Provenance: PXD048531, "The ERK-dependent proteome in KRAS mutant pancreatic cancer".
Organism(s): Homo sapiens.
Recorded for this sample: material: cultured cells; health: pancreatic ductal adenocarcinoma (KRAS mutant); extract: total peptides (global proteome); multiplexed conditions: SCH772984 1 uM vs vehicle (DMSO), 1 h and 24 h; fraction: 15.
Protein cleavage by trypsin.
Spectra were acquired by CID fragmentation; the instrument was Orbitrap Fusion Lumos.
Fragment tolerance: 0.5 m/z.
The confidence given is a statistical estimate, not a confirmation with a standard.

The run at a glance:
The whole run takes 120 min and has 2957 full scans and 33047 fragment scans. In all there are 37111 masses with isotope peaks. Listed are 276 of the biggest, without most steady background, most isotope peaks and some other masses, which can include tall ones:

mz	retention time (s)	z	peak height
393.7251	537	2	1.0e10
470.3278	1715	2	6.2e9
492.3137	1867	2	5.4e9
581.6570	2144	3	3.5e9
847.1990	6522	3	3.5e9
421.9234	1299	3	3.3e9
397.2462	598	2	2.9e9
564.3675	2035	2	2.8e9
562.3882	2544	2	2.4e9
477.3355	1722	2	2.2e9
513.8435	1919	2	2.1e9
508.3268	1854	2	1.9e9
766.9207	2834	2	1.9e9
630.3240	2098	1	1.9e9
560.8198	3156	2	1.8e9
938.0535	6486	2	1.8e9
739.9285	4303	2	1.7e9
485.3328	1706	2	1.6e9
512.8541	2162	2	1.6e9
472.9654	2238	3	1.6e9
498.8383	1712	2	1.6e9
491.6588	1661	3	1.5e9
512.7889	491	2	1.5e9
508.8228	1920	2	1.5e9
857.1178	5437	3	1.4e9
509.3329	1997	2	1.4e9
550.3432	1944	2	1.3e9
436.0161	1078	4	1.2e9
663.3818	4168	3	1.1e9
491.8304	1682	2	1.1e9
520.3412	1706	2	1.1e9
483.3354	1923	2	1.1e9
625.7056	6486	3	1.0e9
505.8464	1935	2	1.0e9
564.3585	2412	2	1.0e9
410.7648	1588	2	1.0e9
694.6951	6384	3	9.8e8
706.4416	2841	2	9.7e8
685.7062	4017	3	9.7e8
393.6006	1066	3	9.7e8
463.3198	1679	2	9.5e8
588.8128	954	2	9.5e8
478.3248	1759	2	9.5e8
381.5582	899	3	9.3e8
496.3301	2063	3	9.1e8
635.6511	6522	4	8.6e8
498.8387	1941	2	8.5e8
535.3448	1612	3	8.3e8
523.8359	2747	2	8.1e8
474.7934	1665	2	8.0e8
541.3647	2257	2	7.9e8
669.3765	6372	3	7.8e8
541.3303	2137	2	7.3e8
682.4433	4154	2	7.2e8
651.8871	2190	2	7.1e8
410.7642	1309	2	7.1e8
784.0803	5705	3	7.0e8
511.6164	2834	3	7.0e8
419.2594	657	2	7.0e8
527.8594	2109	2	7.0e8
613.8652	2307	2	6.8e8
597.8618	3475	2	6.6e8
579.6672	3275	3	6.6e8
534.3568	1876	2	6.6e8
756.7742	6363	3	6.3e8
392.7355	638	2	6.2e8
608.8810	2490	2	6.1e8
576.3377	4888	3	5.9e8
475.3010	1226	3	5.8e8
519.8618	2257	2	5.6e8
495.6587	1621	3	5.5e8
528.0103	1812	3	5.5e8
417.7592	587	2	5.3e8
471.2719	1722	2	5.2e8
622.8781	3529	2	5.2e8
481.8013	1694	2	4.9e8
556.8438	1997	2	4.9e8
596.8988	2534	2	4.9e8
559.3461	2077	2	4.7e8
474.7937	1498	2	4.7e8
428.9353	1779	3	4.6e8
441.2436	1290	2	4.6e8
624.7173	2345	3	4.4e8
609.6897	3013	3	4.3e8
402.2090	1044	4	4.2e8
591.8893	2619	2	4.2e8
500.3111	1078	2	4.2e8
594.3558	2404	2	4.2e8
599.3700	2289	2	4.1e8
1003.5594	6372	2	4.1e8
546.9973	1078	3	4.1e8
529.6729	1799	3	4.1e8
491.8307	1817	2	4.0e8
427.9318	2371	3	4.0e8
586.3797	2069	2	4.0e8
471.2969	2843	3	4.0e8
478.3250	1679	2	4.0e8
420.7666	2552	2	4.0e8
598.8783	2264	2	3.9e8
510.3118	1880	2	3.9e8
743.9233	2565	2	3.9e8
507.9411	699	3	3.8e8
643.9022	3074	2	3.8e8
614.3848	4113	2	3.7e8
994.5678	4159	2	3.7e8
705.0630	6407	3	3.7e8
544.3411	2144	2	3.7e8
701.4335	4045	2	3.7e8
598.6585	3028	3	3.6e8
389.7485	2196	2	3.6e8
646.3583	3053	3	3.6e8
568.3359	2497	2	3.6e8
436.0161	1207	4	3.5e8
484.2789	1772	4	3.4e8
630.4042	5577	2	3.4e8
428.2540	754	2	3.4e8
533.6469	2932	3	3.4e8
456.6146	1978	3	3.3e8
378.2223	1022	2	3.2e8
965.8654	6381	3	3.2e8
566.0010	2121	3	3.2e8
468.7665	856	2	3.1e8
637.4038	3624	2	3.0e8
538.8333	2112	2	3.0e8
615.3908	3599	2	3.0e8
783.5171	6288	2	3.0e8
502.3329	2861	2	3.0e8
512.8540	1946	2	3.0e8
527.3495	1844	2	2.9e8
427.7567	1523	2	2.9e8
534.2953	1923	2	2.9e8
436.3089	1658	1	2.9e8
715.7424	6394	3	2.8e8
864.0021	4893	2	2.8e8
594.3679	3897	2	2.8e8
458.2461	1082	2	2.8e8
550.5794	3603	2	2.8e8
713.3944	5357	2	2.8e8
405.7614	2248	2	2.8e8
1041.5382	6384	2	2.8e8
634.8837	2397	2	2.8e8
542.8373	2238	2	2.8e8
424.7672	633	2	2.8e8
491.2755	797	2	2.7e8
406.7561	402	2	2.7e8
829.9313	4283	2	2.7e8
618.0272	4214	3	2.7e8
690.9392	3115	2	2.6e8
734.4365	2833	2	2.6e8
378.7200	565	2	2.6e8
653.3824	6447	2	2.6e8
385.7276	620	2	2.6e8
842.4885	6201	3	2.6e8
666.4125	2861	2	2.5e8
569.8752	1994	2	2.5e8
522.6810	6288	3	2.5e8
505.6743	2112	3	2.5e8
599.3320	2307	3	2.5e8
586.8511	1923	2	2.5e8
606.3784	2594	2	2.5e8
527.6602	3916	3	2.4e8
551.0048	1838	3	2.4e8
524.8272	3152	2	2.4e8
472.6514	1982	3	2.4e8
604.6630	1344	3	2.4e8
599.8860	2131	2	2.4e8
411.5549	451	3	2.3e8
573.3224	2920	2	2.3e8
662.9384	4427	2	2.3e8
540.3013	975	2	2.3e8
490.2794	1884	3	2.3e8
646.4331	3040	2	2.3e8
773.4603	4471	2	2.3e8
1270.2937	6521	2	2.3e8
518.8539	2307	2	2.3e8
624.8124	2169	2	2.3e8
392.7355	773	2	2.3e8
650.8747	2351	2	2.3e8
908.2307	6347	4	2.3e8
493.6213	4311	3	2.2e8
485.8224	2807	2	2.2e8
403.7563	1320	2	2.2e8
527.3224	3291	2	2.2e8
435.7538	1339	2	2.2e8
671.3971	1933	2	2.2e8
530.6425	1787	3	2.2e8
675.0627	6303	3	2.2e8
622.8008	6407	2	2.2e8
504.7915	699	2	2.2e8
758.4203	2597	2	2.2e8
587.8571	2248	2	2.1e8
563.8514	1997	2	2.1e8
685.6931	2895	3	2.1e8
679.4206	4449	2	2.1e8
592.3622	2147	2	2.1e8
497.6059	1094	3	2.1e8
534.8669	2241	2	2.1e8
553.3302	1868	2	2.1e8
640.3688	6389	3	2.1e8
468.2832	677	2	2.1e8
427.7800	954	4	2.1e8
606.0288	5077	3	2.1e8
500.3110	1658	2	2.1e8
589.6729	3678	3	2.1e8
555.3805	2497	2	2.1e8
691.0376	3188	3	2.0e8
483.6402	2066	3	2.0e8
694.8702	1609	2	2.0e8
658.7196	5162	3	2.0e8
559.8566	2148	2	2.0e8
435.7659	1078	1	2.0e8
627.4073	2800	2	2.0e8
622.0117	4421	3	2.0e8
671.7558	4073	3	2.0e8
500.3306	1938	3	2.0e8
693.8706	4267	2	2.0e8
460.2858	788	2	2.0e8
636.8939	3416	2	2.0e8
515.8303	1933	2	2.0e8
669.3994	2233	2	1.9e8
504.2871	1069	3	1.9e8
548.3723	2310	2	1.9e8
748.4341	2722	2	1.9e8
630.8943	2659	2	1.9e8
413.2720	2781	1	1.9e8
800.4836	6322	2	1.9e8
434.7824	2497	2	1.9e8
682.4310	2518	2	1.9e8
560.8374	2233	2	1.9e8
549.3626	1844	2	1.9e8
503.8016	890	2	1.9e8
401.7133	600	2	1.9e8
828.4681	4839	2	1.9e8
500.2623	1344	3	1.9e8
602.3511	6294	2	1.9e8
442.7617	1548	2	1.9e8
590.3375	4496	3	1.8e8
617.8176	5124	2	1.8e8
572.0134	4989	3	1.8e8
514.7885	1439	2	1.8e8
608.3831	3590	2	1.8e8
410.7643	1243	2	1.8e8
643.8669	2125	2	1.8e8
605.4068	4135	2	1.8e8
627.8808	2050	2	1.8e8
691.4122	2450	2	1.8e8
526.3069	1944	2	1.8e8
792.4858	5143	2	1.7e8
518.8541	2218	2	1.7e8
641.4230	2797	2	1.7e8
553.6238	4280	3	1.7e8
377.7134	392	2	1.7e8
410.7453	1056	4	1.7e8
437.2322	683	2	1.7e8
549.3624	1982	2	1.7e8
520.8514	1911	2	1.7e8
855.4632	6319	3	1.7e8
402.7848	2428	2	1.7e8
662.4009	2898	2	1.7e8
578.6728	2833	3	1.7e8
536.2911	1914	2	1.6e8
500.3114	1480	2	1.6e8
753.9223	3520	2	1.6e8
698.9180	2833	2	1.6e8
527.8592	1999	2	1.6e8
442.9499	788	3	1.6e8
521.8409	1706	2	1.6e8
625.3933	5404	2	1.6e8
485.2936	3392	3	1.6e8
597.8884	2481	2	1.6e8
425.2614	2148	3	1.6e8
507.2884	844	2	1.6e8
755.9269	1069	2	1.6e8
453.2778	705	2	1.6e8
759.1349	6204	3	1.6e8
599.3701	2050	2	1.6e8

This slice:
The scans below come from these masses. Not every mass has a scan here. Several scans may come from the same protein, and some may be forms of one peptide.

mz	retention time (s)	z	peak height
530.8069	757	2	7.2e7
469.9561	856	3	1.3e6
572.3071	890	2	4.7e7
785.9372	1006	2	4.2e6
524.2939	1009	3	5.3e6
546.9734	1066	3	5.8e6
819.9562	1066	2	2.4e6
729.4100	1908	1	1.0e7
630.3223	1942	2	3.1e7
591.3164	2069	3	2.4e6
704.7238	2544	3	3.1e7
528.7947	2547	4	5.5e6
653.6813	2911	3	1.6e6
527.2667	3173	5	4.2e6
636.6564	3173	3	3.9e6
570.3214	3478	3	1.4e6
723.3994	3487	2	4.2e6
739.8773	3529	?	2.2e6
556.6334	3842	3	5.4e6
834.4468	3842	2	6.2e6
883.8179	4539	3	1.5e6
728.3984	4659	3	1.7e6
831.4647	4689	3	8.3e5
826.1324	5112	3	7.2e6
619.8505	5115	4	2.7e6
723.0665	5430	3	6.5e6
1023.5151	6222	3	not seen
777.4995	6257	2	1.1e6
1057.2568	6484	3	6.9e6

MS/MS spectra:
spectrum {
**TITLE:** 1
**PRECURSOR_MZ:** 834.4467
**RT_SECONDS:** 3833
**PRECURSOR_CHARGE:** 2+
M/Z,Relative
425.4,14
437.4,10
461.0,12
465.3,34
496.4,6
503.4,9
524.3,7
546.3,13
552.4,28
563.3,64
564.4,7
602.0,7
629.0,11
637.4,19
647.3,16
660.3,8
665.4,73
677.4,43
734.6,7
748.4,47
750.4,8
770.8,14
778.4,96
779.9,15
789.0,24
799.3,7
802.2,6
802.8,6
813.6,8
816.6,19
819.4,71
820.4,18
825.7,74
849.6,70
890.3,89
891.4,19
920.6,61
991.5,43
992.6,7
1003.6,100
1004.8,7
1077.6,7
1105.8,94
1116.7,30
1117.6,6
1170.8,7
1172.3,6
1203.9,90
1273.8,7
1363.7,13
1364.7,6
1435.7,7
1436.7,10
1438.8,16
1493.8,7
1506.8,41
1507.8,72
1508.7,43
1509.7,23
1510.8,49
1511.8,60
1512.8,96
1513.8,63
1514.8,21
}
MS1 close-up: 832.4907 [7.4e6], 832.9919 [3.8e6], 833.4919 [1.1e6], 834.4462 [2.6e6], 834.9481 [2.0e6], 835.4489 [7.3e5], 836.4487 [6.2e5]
Fragment annotation: 1003.6 y10, 778.4 b4, 1203.9 y12, 890.3 y9, 825.7 precursor-H2O++, 665.4 b3, 819.4 y8, 849.6 b5, 563.3 y5, 920.6 b6, 748.4 y7, 677.4 y6, 991.5 b7, 465.3 b1, 1116.7 y11, 552.4 b2, 637.4 a3, 891.4 y9 isotope, 820.4 y8 isotope, 647.3 b3-H2O, 546.3 y5-NH3, 1436.7 b11, 437.4 a1, 660.3 y6-NH3, 750.4 a4, 1004.8 y10 isotope, 1273.8 b10, 1077.6 a8, 564.4 y5 isotope, 992.6 b7 isotope, 524.3 a2, 1493.8 b12, 1117.6 y11 isotope
Suggested sequence: [TMTpro]-C[Carbamidomethyl]SILAAANPAYGR (0.99)
From: DNA replication licensing factor MCM7 (MCM7, P33993)

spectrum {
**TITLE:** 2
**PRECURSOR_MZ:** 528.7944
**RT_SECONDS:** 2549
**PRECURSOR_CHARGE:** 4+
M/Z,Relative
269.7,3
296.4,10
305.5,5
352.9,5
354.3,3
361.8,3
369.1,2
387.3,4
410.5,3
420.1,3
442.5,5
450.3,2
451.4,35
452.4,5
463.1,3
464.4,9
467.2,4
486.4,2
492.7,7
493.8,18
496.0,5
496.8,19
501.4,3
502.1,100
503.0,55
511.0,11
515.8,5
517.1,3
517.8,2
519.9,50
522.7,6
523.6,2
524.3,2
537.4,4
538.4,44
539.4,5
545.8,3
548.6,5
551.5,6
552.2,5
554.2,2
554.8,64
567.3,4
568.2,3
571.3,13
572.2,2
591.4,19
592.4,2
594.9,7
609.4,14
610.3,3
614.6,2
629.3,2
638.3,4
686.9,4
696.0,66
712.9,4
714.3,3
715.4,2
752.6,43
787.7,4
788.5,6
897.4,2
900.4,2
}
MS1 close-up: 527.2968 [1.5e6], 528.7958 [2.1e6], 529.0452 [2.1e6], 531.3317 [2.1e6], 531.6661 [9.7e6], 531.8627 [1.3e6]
Fragment annotation: 696.0 b11++, 554.8 y8++, 538.4 y2, 752.6 b12++, 451.4 y1, 591.4 y3-H2O, 493.8 b7-H2O++, 609.4 y3, 452.4 y1 isotope, 610.3 y3 isotope
Suggested sequence: [TMTpro]-HPPAPAEPSSDLASK[TMTpro] (0.99)
From: Ribosome-binding protein 1 (RRBP1, Q9P2E9)

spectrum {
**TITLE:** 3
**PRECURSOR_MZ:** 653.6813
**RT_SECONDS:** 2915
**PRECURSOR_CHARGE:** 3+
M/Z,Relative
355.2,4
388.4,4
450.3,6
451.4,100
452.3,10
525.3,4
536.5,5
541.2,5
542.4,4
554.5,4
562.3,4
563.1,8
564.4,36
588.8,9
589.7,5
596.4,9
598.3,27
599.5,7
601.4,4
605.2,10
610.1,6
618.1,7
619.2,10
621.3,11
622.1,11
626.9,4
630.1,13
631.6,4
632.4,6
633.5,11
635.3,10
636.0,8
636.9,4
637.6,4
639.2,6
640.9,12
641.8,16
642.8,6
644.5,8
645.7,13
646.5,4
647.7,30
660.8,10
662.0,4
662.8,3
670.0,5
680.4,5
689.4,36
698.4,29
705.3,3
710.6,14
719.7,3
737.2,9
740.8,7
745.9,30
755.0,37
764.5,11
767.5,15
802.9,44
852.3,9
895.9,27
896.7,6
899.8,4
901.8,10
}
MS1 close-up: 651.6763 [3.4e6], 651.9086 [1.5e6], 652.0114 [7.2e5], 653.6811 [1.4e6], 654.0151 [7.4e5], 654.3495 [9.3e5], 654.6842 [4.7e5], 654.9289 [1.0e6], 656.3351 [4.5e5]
Fragment annotation: 451.4 y1, 802.9 y12++, 755.0 b15++, 564.4 y2, 689.4 b14-H2O++, 745.9 b15-H2O++, 647.7 precursor-H2O+++, 698.4 b14++, 598.3 b12++, 895.9 y14++, 767.5 y11++, 710.6 y10++, 633.5 y3-H2O, 621.3 b7-H2O, 764.5 y4, 660.8 y9++, 452.3 y1 isotope, 588.8 y7++, 632.4 y8++, 639.2 b7, 355.2 b4
Suggested sequence: APSVANVGSHC[Carbamidomethyl]DLSLK[TMTpro] (0.99)
From: Filamin-A (FLNA, P21333)

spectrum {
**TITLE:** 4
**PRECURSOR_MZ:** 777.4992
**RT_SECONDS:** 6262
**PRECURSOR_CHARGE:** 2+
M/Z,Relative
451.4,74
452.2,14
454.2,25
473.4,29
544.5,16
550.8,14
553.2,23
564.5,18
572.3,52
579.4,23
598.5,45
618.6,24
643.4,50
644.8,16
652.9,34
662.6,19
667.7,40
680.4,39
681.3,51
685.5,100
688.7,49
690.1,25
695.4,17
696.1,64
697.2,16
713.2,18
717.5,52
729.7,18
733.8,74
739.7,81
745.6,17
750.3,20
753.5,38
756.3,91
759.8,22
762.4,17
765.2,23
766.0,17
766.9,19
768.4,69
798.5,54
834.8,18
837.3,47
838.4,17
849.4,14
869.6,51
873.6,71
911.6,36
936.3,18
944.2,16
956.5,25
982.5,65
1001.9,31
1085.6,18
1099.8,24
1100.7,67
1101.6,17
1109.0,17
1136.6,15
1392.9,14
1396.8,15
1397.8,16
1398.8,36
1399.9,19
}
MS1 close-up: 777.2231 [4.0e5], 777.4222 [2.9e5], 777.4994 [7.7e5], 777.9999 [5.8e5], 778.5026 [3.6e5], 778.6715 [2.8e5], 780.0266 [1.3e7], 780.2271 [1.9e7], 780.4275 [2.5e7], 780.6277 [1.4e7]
Fragment annotation: 685.5 y3, 451.4 y1, 768.4 precursor-H2O++, 982.5 y6, 798.5 y4, 572.3 b3, 869.6 b6, 643.4 b4, 598.5 y2, 911.6 y5, 473.4 b2, 956.5 b7, 1085.6 b8-H2O, 452.2 y1 isotope
Suggested sequence: [TMTpro]-PAVAILSFK[TMTpro] (0.99)
From: WD repeat and HMG-box DNA-binding protein 1 (WDHD1, O75717)

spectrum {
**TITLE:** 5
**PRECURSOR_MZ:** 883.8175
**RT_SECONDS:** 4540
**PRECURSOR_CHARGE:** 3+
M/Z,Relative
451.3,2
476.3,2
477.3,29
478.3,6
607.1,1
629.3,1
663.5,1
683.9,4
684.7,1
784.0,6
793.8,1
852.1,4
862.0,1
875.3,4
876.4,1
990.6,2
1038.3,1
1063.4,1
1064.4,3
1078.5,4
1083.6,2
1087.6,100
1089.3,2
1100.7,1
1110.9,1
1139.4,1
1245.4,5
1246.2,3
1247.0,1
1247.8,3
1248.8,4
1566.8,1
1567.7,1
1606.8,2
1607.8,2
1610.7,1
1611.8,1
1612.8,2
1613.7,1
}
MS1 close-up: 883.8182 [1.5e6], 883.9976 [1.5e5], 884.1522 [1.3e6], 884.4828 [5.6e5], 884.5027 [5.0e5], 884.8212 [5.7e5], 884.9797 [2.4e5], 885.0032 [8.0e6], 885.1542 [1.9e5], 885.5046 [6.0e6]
Fragment annotation: 1087.6 y17++, 477.3 b2, 784.0 y11++, 478.3 b2 isotope, 683.9 y9++
Suggested sequence: [TMTpro]-GDPPPISDAEFRPSSEIVK[TMTpro] (0.90)
From: Pleckstrin homology domain-containing family G member 3 (PLEKHG3, A1L390)

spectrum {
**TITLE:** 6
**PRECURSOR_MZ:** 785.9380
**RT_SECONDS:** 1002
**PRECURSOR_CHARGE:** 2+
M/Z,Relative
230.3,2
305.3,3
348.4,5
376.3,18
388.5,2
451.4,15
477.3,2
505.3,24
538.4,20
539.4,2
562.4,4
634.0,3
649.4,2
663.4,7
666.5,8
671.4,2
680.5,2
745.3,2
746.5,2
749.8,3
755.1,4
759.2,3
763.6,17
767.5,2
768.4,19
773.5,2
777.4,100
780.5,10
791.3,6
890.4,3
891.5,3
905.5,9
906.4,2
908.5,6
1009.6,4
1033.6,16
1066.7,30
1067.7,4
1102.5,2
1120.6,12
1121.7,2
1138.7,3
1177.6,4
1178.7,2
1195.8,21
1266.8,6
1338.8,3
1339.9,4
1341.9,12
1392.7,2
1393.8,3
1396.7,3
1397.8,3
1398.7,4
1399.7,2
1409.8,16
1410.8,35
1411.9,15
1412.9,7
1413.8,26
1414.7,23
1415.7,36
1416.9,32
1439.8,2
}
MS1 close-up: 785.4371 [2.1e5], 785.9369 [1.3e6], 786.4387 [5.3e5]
Fragment annotation: 777.4 precursor-H2O++, 1066.7 y7, 505.3 b2, 1195.8 y8, 538.4 y2, 376.3 b1, 1033.6 b7, 451.4 y1, 1120.6 b8, 780.5 y4, 905.5 b6, 666.5 y3, 663.4 b4, 908.5 y5, 348.4 a1, 562.4 b3, 1009.6 y6, 1177.6 y8-H2O, 1067.7 y7 isotope, 891.5 y5-NH3, 477.3 a2, 773.5 b5-H2O, 1102.5 b8-H2O, 906.4 b6 isotope, 539.4 y2 isotope, 1121.7 b8 isotope
Suggested sequence: [TMTpro]-AEGTQNQSK[TMTpro] (0.99)
From: Ribosome-binding protein 1 (RRBP1, Q9P2E9)

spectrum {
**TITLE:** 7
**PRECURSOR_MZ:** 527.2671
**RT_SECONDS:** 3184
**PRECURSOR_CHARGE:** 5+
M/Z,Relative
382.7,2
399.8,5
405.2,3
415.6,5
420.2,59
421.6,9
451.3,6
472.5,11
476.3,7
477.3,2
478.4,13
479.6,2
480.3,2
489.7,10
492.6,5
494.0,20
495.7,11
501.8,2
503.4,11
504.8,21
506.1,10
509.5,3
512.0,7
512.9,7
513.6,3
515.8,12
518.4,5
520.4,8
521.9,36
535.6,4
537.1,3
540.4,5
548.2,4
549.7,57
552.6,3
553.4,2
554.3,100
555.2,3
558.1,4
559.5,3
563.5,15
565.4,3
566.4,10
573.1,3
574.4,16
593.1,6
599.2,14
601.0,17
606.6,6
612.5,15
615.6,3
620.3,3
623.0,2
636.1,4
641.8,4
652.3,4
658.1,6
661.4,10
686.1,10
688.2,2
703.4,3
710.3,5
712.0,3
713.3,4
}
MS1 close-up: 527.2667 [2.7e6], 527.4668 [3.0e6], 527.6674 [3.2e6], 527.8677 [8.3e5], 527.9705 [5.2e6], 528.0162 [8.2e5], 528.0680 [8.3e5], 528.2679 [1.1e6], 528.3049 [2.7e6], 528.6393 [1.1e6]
Fragment annotation: 420.2 b1, 601.0 b8++, 563.5 y11++, 612.5 y17+++, 478.4 y14+++, 661.4 b4, 686.1 b10++, 520.4 a3, 476.3 y4, 710.3 y6, 405.2 y3, 477.3 y4 isotope
Suggested sequence: [TMTpro]-DAGLHC[Carbamidomethyl]LELGHTGEAGPHAMVR (0.95)
From: Phosphoribosylformylglycinamidine synthase (PFAS, O15067)

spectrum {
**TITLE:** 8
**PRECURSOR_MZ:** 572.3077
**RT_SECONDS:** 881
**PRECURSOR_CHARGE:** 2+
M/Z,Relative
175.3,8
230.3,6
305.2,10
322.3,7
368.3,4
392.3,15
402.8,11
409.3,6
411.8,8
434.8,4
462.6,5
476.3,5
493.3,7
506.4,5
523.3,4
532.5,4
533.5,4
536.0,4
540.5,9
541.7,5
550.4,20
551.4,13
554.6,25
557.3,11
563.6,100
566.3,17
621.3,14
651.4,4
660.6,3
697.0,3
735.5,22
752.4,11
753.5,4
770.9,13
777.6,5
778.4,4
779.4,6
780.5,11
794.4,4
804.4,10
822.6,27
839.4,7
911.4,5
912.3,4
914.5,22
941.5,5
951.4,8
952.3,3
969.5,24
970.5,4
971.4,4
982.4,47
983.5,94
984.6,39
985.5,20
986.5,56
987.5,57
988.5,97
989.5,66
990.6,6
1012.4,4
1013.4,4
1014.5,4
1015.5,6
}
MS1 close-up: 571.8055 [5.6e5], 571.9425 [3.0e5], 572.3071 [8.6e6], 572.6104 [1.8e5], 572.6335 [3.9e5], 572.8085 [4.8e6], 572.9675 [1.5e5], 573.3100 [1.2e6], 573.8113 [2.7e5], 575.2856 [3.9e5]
Fragment annotation: 563.6 precursor-H2O++, 969.5 b6, 735.5 b4, 392.3 b1, 621.3 b3, 752.4 y6, 305.2 y2-NH3, 804.4 b5-H2O, 951.4 b6-H2O, 175.3 y1, 493.3 b2, 322.3 y2, 409.3 y3, 941.5 a6, 506.4 y4-NH3, 970.5 b6 isotope, 753.5 y6 isotope, 651.4 y5, 523.3 y4, 952.3 b6-H2O isotope
Suggested sequence: [TMTpro]-STQNSFR (0.99)
From: ATP-dependent DNA helicase Q1 (RECQL, P46063)

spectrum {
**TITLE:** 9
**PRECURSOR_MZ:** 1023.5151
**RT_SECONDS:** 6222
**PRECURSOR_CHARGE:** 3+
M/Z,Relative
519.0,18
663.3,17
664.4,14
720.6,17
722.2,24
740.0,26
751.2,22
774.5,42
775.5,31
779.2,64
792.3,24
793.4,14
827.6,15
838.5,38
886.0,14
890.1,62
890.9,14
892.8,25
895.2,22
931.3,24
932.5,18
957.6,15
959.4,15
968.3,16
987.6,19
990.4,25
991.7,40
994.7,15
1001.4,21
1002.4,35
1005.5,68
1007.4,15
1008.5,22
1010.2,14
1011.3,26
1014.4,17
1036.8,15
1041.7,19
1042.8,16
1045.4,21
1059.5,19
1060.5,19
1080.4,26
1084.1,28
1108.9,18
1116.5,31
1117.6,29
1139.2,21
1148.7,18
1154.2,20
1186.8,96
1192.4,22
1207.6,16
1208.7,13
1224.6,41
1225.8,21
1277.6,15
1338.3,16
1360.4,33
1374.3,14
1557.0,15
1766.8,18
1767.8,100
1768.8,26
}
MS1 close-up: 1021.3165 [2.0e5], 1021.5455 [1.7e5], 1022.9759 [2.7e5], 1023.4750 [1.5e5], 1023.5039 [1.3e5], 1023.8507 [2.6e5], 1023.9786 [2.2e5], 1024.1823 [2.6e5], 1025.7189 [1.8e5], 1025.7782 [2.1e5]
Fragment annotation: 1005.5 b16++, 774.5 b4, 1116.5 y11, 792.3 y7, 1139.2 b19++ or y22-H2O++, 1041.7 b7, 1059.5 y10, 1014.4 y19++, 663.3 y6, 720.6 y13++, 793.4 y7 isotope, 1374.3 b24++
Suggested sequence: [TMTpro]-LQVEPAVDTSGVQ[Deamidated]C[Carbamidomethyl]YGPGIEGQGVFR (0.65); or [TMTpro]-LQ[Deamidated]VEPAVDTSGVQC[Carbamidomethyl]YGPGIEGQGVFR (0.05)
The doubt is over which residue is modified.
From: Filamin-A (FLNA, P21333), if the peptide is right

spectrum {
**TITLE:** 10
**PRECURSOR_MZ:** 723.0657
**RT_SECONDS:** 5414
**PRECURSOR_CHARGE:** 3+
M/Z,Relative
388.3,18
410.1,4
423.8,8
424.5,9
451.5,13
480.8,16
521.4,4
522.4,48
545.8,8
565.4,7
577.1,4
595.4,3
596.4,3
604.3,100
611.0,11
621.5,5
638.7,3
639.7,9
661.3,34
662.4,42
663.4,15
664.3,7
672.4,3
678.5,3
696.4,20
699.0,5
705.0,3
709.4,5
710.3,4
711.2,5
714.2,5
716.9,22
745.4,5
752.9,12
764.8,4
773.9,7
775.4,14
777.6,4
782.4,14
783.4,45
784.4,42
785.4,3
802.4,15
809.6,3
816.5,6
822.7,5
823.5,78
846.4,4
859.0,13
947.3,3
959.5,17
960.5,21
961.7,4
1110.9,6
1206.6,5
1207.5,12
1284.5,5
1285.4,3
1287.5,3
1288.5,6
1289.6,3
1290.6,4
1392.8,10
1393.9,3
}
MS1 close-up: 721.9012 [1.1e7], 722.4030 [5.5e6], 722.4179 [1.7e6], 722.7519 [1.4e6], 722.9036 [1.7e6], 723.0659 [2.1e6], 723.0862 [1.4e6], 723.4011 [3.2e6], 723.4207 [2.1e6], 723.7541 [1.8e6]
Fragment annotation: 823.5 b13++, 522.4 y2, 388.3 y5++, 959.5 b6-NH3, 775.4 y5, 451.5 y1, 859.0 b14++, 611.0 b8++, 1392.8 b10, 639.7 b9++, 773.9 b12++, 816.5 b5, 621.5 y3, 745.4 b11++, 596.4 y9++, 1393.9 b10 isotope, 678.5 y4
Suggested sequence: [TMTpro]-GNINIC[Carbamidomethyl]LMGDPGVAK[TMTpro] (0.99)
From: DNA replication licensing factor MCM7 (MCM7, P33993)

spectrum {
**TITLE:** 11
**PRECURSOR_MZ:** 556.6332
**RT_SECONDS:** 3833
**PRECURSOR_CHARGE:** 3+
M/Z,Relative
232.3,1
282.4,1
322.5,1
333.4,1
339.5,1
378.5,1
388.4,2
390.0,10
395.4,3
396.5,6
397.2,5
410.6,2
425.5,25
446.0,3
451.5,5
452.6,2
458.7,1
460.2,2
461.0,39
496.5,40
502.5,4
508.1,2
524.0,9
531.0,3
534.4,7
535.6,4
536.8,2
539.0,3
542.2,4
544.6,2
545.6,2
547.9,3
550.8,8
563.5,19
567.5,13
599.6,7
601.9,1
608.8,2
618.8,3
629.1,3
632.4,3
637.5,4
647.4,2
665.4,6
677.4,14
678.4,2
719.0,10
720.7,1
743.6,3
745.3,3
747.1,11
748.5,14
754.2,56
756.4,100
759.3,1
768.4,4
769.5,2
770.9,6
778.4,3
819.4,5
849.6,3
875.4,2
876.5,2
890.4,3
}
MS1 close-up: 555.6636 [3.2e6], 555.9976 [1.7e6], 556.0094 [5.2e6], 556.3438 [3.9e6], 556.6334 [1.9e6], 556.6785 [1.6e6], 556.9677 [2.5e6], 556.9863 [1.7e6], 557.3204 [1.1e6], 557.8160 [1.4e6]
The same neutral mass as scan 1, at another charge and at about the same time. Recurring here: that scan's b3, b4, b5, y5, y6, y7, y8 and y9.
Fragment annotation: 496.5 b7++, 461.0 b6++, 425.5 b5++, 563.5 y5, 677.4 y6, 748.5 y7, 719.0 b11++, 390.0 b4++, 550.8 precursor-H2O+++, 665.4 b3, 819.4 y8, 502.5 y10++, 395.4 y3, 446.0 y9++, 890.4 y9, 849.6 b5, 778.4 b4, 678.4 y6 isotope
Suggested sequence: [TMTpro]-C[Carbamidomethyl]SILAAANPAYGR (0.99)
From: DNA replication licensing factor MCM7 (MCM7, P33993)

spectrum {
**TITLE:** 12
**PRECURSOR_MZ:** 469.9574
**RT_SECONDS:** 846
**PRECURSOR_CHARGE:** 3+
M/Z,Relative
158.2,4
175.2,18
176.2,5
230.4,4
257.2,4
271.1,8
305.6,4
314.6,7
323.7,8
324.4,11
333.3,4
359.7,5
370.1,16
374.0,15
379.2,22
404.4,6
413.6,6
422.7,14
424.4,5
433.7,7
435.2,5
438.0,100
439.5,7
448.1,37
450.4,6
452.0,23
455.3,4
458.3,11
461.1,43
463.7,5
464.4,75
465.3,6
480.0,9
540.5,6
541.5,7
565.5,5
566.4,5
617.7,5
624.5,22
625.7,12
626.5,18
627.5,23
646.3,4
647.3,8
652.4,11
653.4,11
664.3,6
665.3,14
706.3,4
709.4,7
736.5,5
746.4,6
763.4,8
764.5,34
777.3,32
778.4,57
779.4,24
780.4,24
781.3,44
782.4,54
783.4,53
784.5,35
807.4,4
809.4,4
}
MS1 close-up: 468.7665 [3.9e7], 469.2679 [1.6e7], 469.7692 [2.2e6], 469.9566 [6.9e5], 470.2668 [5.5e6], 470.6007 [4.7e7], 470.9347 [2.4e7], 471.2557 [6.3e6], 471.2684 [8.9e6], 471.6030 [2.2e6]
Fragment annotation: -
Suggested sequence: none found

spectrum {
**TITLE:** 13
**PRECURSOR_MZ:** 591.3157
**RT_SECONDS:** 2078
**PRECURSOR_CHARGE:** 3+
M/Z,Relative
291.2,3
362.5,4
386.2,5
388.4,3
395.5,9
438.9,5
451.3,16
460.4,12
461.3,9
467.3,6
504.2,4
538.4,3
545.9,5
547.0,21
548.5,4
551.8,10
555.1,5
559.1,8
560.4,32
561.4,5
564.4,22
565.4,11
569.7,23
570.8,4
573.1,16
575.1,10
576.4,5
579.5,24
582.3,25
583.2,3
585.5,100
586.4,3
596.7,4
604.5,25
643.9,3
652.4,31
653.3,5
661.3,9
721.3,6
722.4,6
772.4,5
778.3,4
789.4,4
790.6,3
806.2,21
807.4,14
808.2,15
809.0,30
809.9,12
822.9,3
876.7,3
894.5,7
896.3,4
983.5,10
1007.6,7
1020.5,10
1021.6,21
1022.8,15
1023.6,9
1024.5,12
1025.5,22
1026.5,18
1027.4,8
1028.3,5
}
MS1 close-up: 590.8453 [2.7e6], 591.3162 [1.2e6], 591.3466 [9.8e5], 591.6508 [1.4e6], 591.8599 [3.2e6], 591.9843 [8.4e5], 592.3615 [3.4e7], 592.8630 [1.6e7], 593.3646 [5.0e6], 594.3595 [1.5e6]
Fragment annotation: 585.5 precursor-H2O+++, 560.4 b7++, 652.4 y3, 604.5 b8++, 451.3 y1, 983.5 b6, 551.8 b7-H2O++, 395.5 y4++, 661.3 b9++, 467.3 y6++, 653.3 y3 isotope, 438.9 y5++, 789.4 y4, 876.7 y5
Suggested sequence: [TMTpro]-YQWGGSHSNK[TMTpro] (0.98)
From: Aftiphilin (AFTPH, Q6ULP2)

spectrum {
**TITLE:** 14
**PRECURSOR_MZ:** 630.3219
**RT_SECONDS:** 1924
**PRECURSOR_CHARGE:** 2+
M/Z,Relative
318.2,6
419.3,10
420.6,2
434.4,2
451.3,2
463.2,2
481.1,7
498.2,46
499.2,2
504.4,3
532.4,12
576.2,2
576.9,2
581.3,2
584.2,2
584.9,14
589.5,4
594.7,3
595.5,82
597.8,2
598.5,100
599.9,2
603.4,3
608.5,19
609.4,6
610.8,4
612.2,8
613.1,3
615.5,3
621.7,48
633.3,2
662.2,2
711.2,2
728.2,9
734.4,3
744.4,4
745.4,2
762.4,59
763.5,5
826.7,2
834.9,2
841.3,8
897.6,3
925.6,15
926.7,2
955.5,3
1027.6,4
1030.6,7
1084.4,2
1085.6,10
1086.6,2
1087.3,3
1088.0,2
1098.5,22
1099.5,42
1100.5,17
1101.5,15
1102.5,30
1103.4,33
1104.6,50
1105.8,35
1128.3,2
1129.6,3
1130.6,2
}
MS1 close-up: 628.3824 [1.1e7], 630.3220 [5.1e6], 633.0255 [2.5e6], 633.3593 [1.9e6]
Fragment annotation: 762.4 b4, 621.7 precursor-H2O++, 498.2 y3, 925.6 b5, 532.4 b2, 419.3 b1, 1085.6 b6, 728.2 y5, 841.3 y6, 481.1 y3-NH3, 318.2 y2-NH3, 763.5 b4 isotope, 744.4 b4-H2O, 504.4 a2, 615.5 b3-H2O, 897.6 a5, 734.4 a4, 1086.6 b6 isotope, 633.3 b3, 926.7 b5 isotope, 499.2 y3 isotope
Suggested sequence: [TMTpro]-NITEYC[Carbamidomethyl]R (0.99)
From: ATP-dependent DNA helicase Q1 (RECQL, P46063)

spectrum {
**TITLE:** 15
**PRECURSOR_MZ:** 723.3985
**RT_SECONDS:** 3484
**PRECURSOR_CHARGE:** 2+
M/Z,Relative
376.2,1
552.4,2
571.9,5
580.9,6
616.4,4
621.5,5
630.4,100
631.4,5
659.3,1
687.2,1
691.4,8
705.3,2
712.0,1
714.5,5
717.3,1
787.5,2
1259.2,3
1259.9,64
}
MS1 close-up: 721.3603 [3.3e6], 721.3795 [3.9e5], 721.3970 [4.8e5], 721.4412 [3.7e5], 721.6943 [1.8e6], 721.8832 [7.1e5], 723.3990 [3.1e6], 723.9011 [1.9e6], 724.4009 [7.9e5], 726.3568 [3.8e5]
Fragment annotation: 1259.9 b11, 714.5 precursor-H2O++, 787.5 b6, 659.3 y7, 376.2 b1
Suggested sequence: [TMTpro]-ASGPGLNTTGVPA (0.90)
From: Filamin-A (FLNA, P21333)

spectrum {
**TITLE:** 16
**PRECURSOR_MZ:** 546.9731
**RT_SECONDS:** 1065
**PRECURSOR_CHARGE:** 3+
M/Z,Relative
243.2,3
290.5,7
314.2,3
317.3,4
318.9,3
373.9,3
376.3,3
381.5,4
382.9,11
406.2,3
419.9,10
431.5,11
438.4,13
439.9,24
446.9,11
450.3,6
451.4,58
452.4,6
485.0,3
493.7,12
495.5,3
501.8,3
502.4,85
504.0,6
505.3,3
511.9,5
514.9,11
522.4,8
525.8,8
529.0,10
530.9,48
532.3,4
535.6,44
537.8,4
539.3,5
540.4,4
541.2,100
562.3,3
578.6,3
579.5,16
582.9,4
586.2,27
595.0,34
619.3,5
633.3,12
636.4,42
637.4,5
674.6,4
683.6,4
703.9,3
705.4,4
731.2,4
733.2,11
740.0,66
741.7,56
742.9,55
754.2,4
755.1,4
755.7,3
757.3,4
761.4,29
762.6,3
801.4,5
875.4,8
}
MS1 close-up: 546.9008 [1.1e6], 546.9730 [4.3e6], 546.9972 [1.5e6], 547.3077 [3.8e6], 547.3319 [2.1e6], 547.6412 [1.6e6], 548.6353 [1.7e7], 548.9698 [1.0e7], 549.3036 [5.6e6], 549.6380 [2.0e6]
Fragment annotation: 541.2 precursor-H2O+++, 502.4 b7++, 451.4 y1, 530.9 b8++, 636.4 y3, 595.0 b9++, 761.4 b5, 439.9 y5++, 579.5 y2, 438.4 b6++, 633.3 b4, 382.9 y4++, 875.4 b6, 452.4 y1 isotope, 619.3 y3-NH3, 637.4 y3 isotope, 539.3 y7++, 505.3 b2, 762.6 b5 isotope, 376.3 b1
Suggested sequence: [TMTpro]-AEGAQNQGQK[TMTpro] (0.99)
From: Ribosome-binding protein 1 (RRBP1, Q9P2E9)

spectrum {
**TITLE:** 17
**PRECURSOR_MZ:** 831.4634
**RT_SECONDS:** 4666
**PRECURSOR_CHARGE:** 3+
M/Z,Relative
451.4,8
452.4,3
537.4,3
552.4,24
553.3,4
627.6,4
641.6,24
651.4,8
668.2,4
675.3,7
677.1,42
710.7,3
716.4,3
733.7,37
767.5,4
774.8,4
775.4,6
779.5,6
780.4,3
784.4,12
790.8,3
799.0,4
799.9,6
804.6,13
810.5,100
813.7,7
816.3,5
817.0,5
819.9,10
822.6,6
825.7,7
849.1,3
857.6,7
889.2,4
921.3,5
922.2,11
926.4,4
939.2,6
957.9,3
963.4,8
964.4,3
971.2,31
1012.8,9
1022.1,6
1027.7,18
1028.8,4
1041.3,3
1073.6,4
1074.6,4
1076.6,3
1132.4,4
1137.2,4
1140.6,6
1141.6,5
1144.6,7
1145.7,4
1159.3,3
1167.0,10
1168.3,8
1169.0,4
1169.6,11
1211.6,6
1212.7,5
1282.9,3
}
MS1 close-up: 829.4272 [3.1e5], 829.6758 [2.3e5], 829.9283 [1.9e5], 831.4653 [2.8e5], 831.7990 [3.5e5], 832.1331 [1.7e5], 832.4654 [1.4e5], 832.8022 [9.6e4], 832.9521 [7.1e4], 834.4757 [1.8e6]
Fragment annotation: 677.1 b10++, 733.7 b11++, 971.2 b15++, 641.6 b9++, 552.4 y2, 1027.7 y6, 784.4 b12++, 1012.8 b16-H2O++, 451.4 y1, 651.4 y3, 1144.6 b8, 857.6 b13++, 1211.6 y8, 1140.6 y7, 779.5 y4, 1141.6 y7 isotope, 1212.7 y8 isotope, 1073.6 b7, 553.3 y2 isotope, 1145.7 b8 isotope, 1028.8 y6 isotope, 780.4 y4 isotope, 452.4 y1 isotope, 716.4 b4
Suggested sequence: [TMTpro]-ANLLNNEAHAITM[Oxidation]QVTK[TMTpro] (0.99)
From: ATP-dependent DNA helicase Q1 (RECQL, P46063)

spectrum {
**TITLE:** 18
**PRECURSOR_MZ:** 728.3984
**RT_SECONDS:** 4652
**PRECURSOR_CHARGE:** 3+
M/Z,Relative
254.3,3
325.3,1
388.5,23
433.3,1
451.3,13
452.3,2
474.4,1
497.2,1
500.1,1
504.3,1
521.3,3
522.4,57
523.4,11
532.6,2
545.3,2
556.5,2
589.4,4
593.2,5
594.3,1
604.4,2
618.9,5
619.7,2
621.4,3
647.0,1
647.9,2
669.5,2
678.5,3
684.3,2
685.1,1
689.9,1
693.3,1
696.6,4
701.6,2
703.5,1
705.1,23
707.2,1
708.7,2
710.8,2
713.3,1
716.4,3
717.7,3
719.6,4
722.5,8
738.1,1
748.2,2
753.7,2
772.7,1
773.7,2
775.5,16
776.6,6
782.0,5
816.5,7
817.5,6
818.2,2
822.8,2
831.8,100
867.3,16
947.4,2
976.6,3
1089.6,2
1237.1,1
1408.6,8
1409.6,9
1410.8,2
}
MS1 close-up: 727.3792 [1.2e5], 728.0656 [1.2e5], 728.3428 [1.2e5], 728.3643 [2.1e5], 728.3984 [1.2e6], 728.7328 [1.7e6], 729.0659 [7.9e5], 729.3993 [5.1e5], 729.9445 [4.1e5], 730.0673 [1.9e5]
Compared with scan 10, this peptide measures about 16.00 Da heavier. Recurring here: scan 10's b5, y1, y2, y3, y4, y5 and y5++. Shifted by that mass, divided by the ion's charge: that scan's b8++ to 618.9, b10 to 1408.6, b12++ to 782.0, b13++ to 831.8, b14++ to 867.3.
Fragment annotation: 831.8 b13++, 522.4 y2, 388.5 y5++, 705.1 b10++, 867.3 b14++, 775.5 y5, 451.3 y1, 523.4 y2 isotope, 1408.6 b10, 722.5 precursor-H2O+++, 816.5 b5, 776.6 y5 isotope, 782.0 b12++, 618.9 b8++, 589.4 b3, 621.4 y3, 976.6 b6, 678.5 y4, 452.3 y1 isotope, 947.4 y7, 1089.6 b7, 703.5 b4
Suggested sequence: [TMTpro]-GNINIC[Carbamidomethyl]LM[Oxidation]GDPGVAK[TMTpro] (0.99)
From: DNA replication licensing factor MCM7 (MCM7, P33993)

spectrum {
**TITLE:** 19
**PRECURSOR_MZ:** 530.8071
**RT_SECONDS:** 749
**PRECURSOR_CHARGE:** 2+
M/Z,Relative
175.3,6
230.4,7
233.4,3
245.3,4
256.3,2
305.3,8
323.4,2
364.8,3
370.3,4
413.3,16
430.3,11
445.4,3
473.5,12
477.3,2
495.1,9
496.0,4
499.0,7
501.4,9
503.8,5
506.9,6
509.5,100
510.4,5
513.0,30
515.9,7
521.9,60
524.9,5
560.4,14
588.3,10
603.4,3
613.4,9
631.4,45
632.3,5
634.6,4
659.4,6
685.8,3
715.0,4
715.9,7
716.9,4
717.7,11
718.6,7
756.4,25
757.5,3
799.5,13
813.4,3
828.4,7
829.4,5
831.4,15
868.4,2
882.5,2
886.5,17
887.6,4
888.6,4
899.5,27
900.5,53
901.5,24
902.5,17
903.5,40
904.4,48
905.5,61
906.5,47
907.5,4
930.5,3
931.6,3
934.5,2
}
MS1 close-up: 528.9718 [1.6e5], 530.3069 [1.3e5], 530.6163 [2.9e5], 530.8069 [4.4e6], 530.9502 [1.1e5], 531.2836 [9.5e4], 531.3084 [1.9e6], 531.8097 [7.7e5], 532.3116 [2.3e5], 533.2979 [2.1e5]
Fragment annotation: 521.9 precursor-H2O++, 631.4 b4, 886.5 b7, 413.3 y4-NH3, 560.4 b3, 799.5 b6, 473.5 b2, 430.3 y4, 588.3 y6, 613.4 b4-H2O, 501.4 y5, 659.4 y7, 175.3 y1, 632.3 b4 isotope, 887.6 b7 isotope, 445.4 a2
Suggested sequence: [TMTpro]-PASAPASR (0.99)
From: Microtubule-associated protein 4 (MAP4, P27816) (or a close relative)

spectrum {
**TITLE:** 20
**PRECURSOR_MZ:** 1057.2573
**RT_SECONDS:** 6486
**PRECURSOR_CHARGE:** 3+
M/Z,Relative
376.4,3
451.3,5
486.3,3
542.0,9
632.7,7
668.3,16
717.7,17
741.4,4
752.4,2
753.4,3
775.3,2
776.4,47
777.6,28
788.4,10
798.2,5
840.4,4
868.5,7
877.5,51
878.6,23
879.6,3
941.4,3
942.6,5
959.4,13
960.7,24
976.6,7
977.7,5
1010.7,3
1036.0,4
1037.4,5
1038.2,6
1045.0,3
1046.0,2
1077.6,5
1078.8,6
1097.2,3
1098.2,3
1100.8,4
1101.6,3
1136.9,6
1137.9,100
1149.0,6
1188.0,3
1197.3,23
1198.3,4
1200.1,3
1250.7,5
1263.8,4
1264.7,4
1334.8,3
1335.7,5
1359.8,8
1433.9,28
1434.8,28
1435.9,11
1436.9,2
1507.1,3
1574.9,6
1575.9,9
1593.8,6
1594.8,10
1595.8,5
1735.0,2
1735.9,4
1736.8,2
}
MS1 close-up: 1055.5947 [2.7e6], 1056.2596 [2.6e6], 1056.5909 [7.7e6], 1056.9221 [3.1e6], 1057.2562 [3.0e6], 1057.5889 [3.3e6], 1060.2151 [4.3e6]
Fragment annotation: 877.5 y5, 776.4 y4, 1434.8 b12 isotope, 1433.9 b12, 777.6 y4 isotope, 878.6 y5 isotope, 717.7 b12++, 788.4 y12++ or b13-H2O++, 976.6 y6, 1593.8 b13, 1574.9 y12, 1077.6 y7, 942.6 b7, 451.3 y1, 977.7 y6 isotope, 1263.8 b10, 1010.7 b17++, 1334.8 b11, 1735.0 y13
Suggested sequence: [TMTpro]-APGSLVISAYAVC[Carbamidomethyl]PDITATVTPDLK[TMTpro] as its M+2 isotope (0.99)
From: Phosphoribosylformylglycinamidine synthase (PFAS, O15067)

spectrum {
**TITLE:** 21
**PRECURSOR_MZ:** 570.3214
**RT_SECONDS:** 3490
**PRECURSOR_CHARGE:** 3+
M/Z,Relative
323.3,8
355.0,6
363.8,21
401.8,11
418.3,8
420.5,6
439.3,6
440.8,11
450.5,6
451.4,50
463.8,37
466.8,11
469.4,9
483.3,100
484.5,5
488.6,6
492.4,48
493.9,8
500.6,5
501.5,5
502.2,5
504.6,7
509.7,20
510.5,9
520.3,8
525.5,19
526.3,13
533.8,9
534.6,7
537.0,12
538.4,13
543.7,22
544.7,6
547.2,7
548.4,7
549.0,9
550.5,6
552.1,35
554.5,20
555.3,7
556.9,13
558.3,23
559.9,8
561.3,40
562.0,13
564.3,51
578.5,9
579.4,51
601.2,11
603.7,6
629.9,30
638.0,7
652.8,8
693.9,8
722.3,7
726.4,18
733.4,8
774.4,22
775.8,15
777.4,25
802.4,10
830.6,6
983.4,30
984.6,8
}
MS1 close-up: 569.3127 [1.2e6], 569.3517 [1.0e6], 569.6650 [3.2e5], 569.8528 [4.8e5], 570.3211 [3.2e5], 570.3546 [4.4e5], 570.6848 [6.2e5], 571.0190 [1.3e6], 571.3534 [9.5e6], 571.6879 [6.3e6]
Fragment annotation: 483.3 b7-H2O++, 564.3 precursor-H2O+++, 579.4 y2, 451.4 y1, 492.4 b7++, 561.3 y2-H2O, 983.4 b7, 629.9 b9++ or y9-H2O++, 363.8 y3++, 726.4 y3, 556.9 b8-H2O++, 401.8 b6-H2O++, 802.4 b6-H2O, 559.9 y7++, 984.6 b7 isotope, 733.4 b5, 603.7 y8++
Suggested sequence: [TMTpro]-QASAASYFQK[TMTpro] (0.98)
From: WD repeat and HMG-box DNA-binding protein 1 (WDHD1, O75717)

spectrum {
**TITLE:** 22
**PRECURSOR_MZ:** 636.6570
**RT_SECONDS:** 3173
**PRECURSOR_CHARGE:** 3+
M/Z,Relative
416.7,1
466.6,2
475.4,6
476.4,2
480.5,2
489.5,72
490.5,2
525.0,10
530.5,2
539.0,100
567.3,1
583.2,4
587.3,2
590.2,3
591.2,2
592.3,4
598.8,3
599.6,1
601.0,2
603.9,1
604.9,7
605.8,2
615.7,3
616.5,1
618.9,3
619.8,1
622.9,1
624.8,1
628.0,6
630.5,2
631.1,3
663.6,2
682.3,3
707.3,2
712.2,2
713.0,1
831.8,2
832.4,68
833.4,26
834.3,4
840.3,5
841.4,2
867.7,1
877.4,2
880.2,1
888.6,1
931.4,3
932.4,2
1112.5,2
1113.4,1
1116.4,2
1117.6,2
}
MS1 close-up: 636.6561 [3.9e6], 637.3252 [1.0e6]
Fragment annotation: 539.0 b6++, 489.5 b5++, 832.4 y8, 833.4 y8 isotope, 840.3 b4, 583.2 b2, 598.8 y11++, 931.4 y9, 615.7 b8++, 587.3 b7++, 712.2 b3, 841.4 b4 isotope, 932.4 y9 isotope, 713.0 b3 isotope
Suggested sequence: [TMTpro]-YN[Deamidated]EQHVPGSPFTAR (0.95)
From: Filamin-A (FLNA, P21333)

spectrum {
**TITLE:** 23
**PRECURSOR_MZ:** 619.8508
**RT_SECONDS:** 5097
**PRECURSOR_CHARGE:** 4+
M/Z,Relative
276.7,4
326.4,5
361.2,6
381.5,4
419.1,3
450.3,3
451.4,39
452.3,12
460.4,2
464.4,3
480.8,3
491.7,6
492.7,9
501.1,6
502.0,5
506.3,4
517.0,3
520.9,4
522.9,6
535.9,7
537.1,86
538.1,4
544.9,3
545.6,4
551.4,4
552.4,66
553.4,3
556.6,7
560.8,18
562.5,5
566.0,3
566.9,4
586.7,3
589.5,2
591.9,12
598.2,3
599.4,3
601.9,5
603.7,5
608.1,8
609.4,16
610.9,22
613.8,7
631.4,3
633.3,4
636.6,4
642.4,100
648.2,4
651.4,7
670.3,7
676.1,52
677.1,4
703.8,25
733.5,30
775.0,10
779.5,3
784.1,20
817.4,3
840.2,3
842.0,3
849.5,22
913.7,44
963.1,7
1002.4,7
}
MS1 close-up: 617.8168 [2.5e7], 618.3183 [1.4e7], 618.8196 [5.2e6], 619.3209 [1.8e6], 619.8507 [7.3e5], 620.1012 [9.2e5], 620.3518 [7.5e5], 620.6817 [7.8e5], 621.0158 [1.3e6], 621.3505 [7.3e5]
Relative to scan 17, this peptide measures about 15.99 Da lighter. The peaks in common include that scan's b11++, b12++, y1, y2, y3 and y4. Moved by the same mass, divided by the ion's charge: scan 17's b13++ to 849.5, b15++ to 963.1.
Fragment annotation: 552.4 y2, 913.7 b14++, 451.4 y1, 733.5 b11++, 849.5 b13++, 784.1 b12++, 452.3 y1 isotope, 775.0 b12-H2O++, 963.1 b15++, 651.4 y3, 553.4 y2 isotope, 779.5 y4
Suggested sequence: [TMTpro]-ANLLNNEAHAITMQVTK[TMTpro] (0.99)
From: ATP-dependent DNA helicase Q1 (RECQL, P46063)

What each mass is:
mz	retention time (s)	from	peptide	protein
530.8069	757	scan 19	[TMTpro]-PASAPASR	MAP4 (or a close relative)
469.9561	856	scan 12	unlabelled	-
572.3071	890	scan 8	[TMTpro]-STQNSFR	RECQL
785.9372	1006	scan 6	[TMTpro]-AEGTQNQSK[TMTpro]	RRBP1
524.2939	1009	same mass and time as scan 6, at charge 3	[TMTpro]-AEGTQNQSK[TMTpro]	RRBP1
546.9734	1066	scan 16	[TMTpro]-AEGAQNQGQK[TMTpro]	RRBP1
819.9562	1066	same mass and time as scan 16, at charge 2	[TMTpro]-AEGAQNQGQK[TMTpro]	RRBP1
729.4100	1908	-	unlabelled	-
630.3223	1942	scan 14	[TMTpro]-NITEYC[Carbamidomethyl]R	RECQL
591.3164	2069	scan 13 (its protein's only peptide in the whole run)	[TMTpro]-YQWGGSHSNK[TMTpro]	AFTPH (rests on one peptide)
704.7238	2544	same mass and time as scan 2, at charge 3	[TMTpro]-HPPAPAEPSSDLASK[TMTpro]	RRBP1
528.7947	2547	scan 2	[TMTpro]-HPPAPAEPSSDLASK[TMTpro]	RRBP1
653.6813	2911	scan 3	APSVANVGSHC[Carbamidomethyl]DLSLK[TMTpro]	FLNA
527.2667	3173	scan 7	[TMTpro]-DAGLHC[Carbamidomethyl]LELGHTGEAGPHAMVR	PFAS
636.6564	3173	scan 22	[TMTpro]-YN[Deamidated]EQHVPGSPFTAR	FLNA
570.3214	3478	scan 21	[TMTpro]-QASAASYFQK[TMTpro]	WDHD1
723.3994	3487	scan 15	[TMTpro]-ASGPGLNTTGVPA	FLNA
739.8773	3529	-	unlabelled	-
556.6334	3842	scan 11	[TMTpro]-C[Carbamidomethyl]SILAAANPAYGR	MCM7
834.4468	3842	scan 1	[TMTpro]-C[Carbamidomethyl]SILAAANPAYGR	MCM7
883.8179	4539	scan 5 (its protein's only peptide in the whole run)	[TMTpro]-GDPPPISDAEFRPSSEIVK[TMTpro]	PLEKHG3 (rests on one peptide)
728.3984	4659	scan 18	[TMTpro]-GNINIC[Carbamidomethyl]LM[Oxidation]GDPGVAK[TMTpro]	MCM7
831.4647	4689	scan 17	[TMTpro]-ANLLNNEAHAITM[Oxidation]QVTK[TMTpro]	RECQL
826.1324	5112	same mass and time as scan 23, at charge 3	[TMTpro]-ANLLNNEAHAITMQVTK[TMTpro]	RECQL
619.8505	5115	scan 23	[TMTpro]-ANLLNNEAHAITMQVTK[TMTpro]	RECQL
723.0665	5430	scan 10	[TMTpro]-GNINIC[Carbamidomethyl]LMGDPGVAK[TMTpro]	MCM7
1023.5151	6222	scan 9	[TMTpro]-LQVEPAVDTSGVQ[Deamidated]C[Carbamidomethyl]YGPGIEGQGVFR (uncertain)	FLNA, if the peptide is right
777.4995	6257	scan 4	[TMTpro]-PAVAILSFK[TMTpro]	WDHD1
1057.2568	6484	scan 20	[TMTpro]-APGSLVISAYAVC[Carbamidomethyl]PDITATVTPDLK[TMTpro] as its M+2 isotope	PFAS

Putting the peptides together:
- Scans 1, 10, 11 and 18: 2 peptides of DNA replication licensing factor MCM7 (MCM7, P33993). These scans cover residues 373-387 and 482-494 of its 719 residues.
- Scans 2, 6 and 16: 3 peptides of Ribosome-binding protein 1 (RRBP1, Q9P2E9). These scans cover residues 202-210, 502-511 and 1099-1113 of its 1410 residues.
- Scans 3, 15 and 22: 3 peptides of Filamin-A (FLNA, P21333). These scans cover residues 1550-1562, 1938-1951 and 2150-2165 of its 2647 residues. Scan 9 may belong here too.
- Scans 4 and 21: 2 peptides of WD repeat and HMG-box DNA-binding protein 1 (WDHD1, O75717). These scans cover residues 704-712 and 972-981 of its 1129 residues.
- Scans 7 and 20: 2 peptides of Phosphoribosylformylglycinamidine synthase (PFAS, O15067). These scans cover residues 819-843 and 970-991 of its 1338 residues.
- Scans 8, 14, 17 and 23: 3 peptides of ATP-dependent DNA helicase Q1 (RECQL, P46063). These scans cover residues 488-494 and 576-599 of its 649 residues.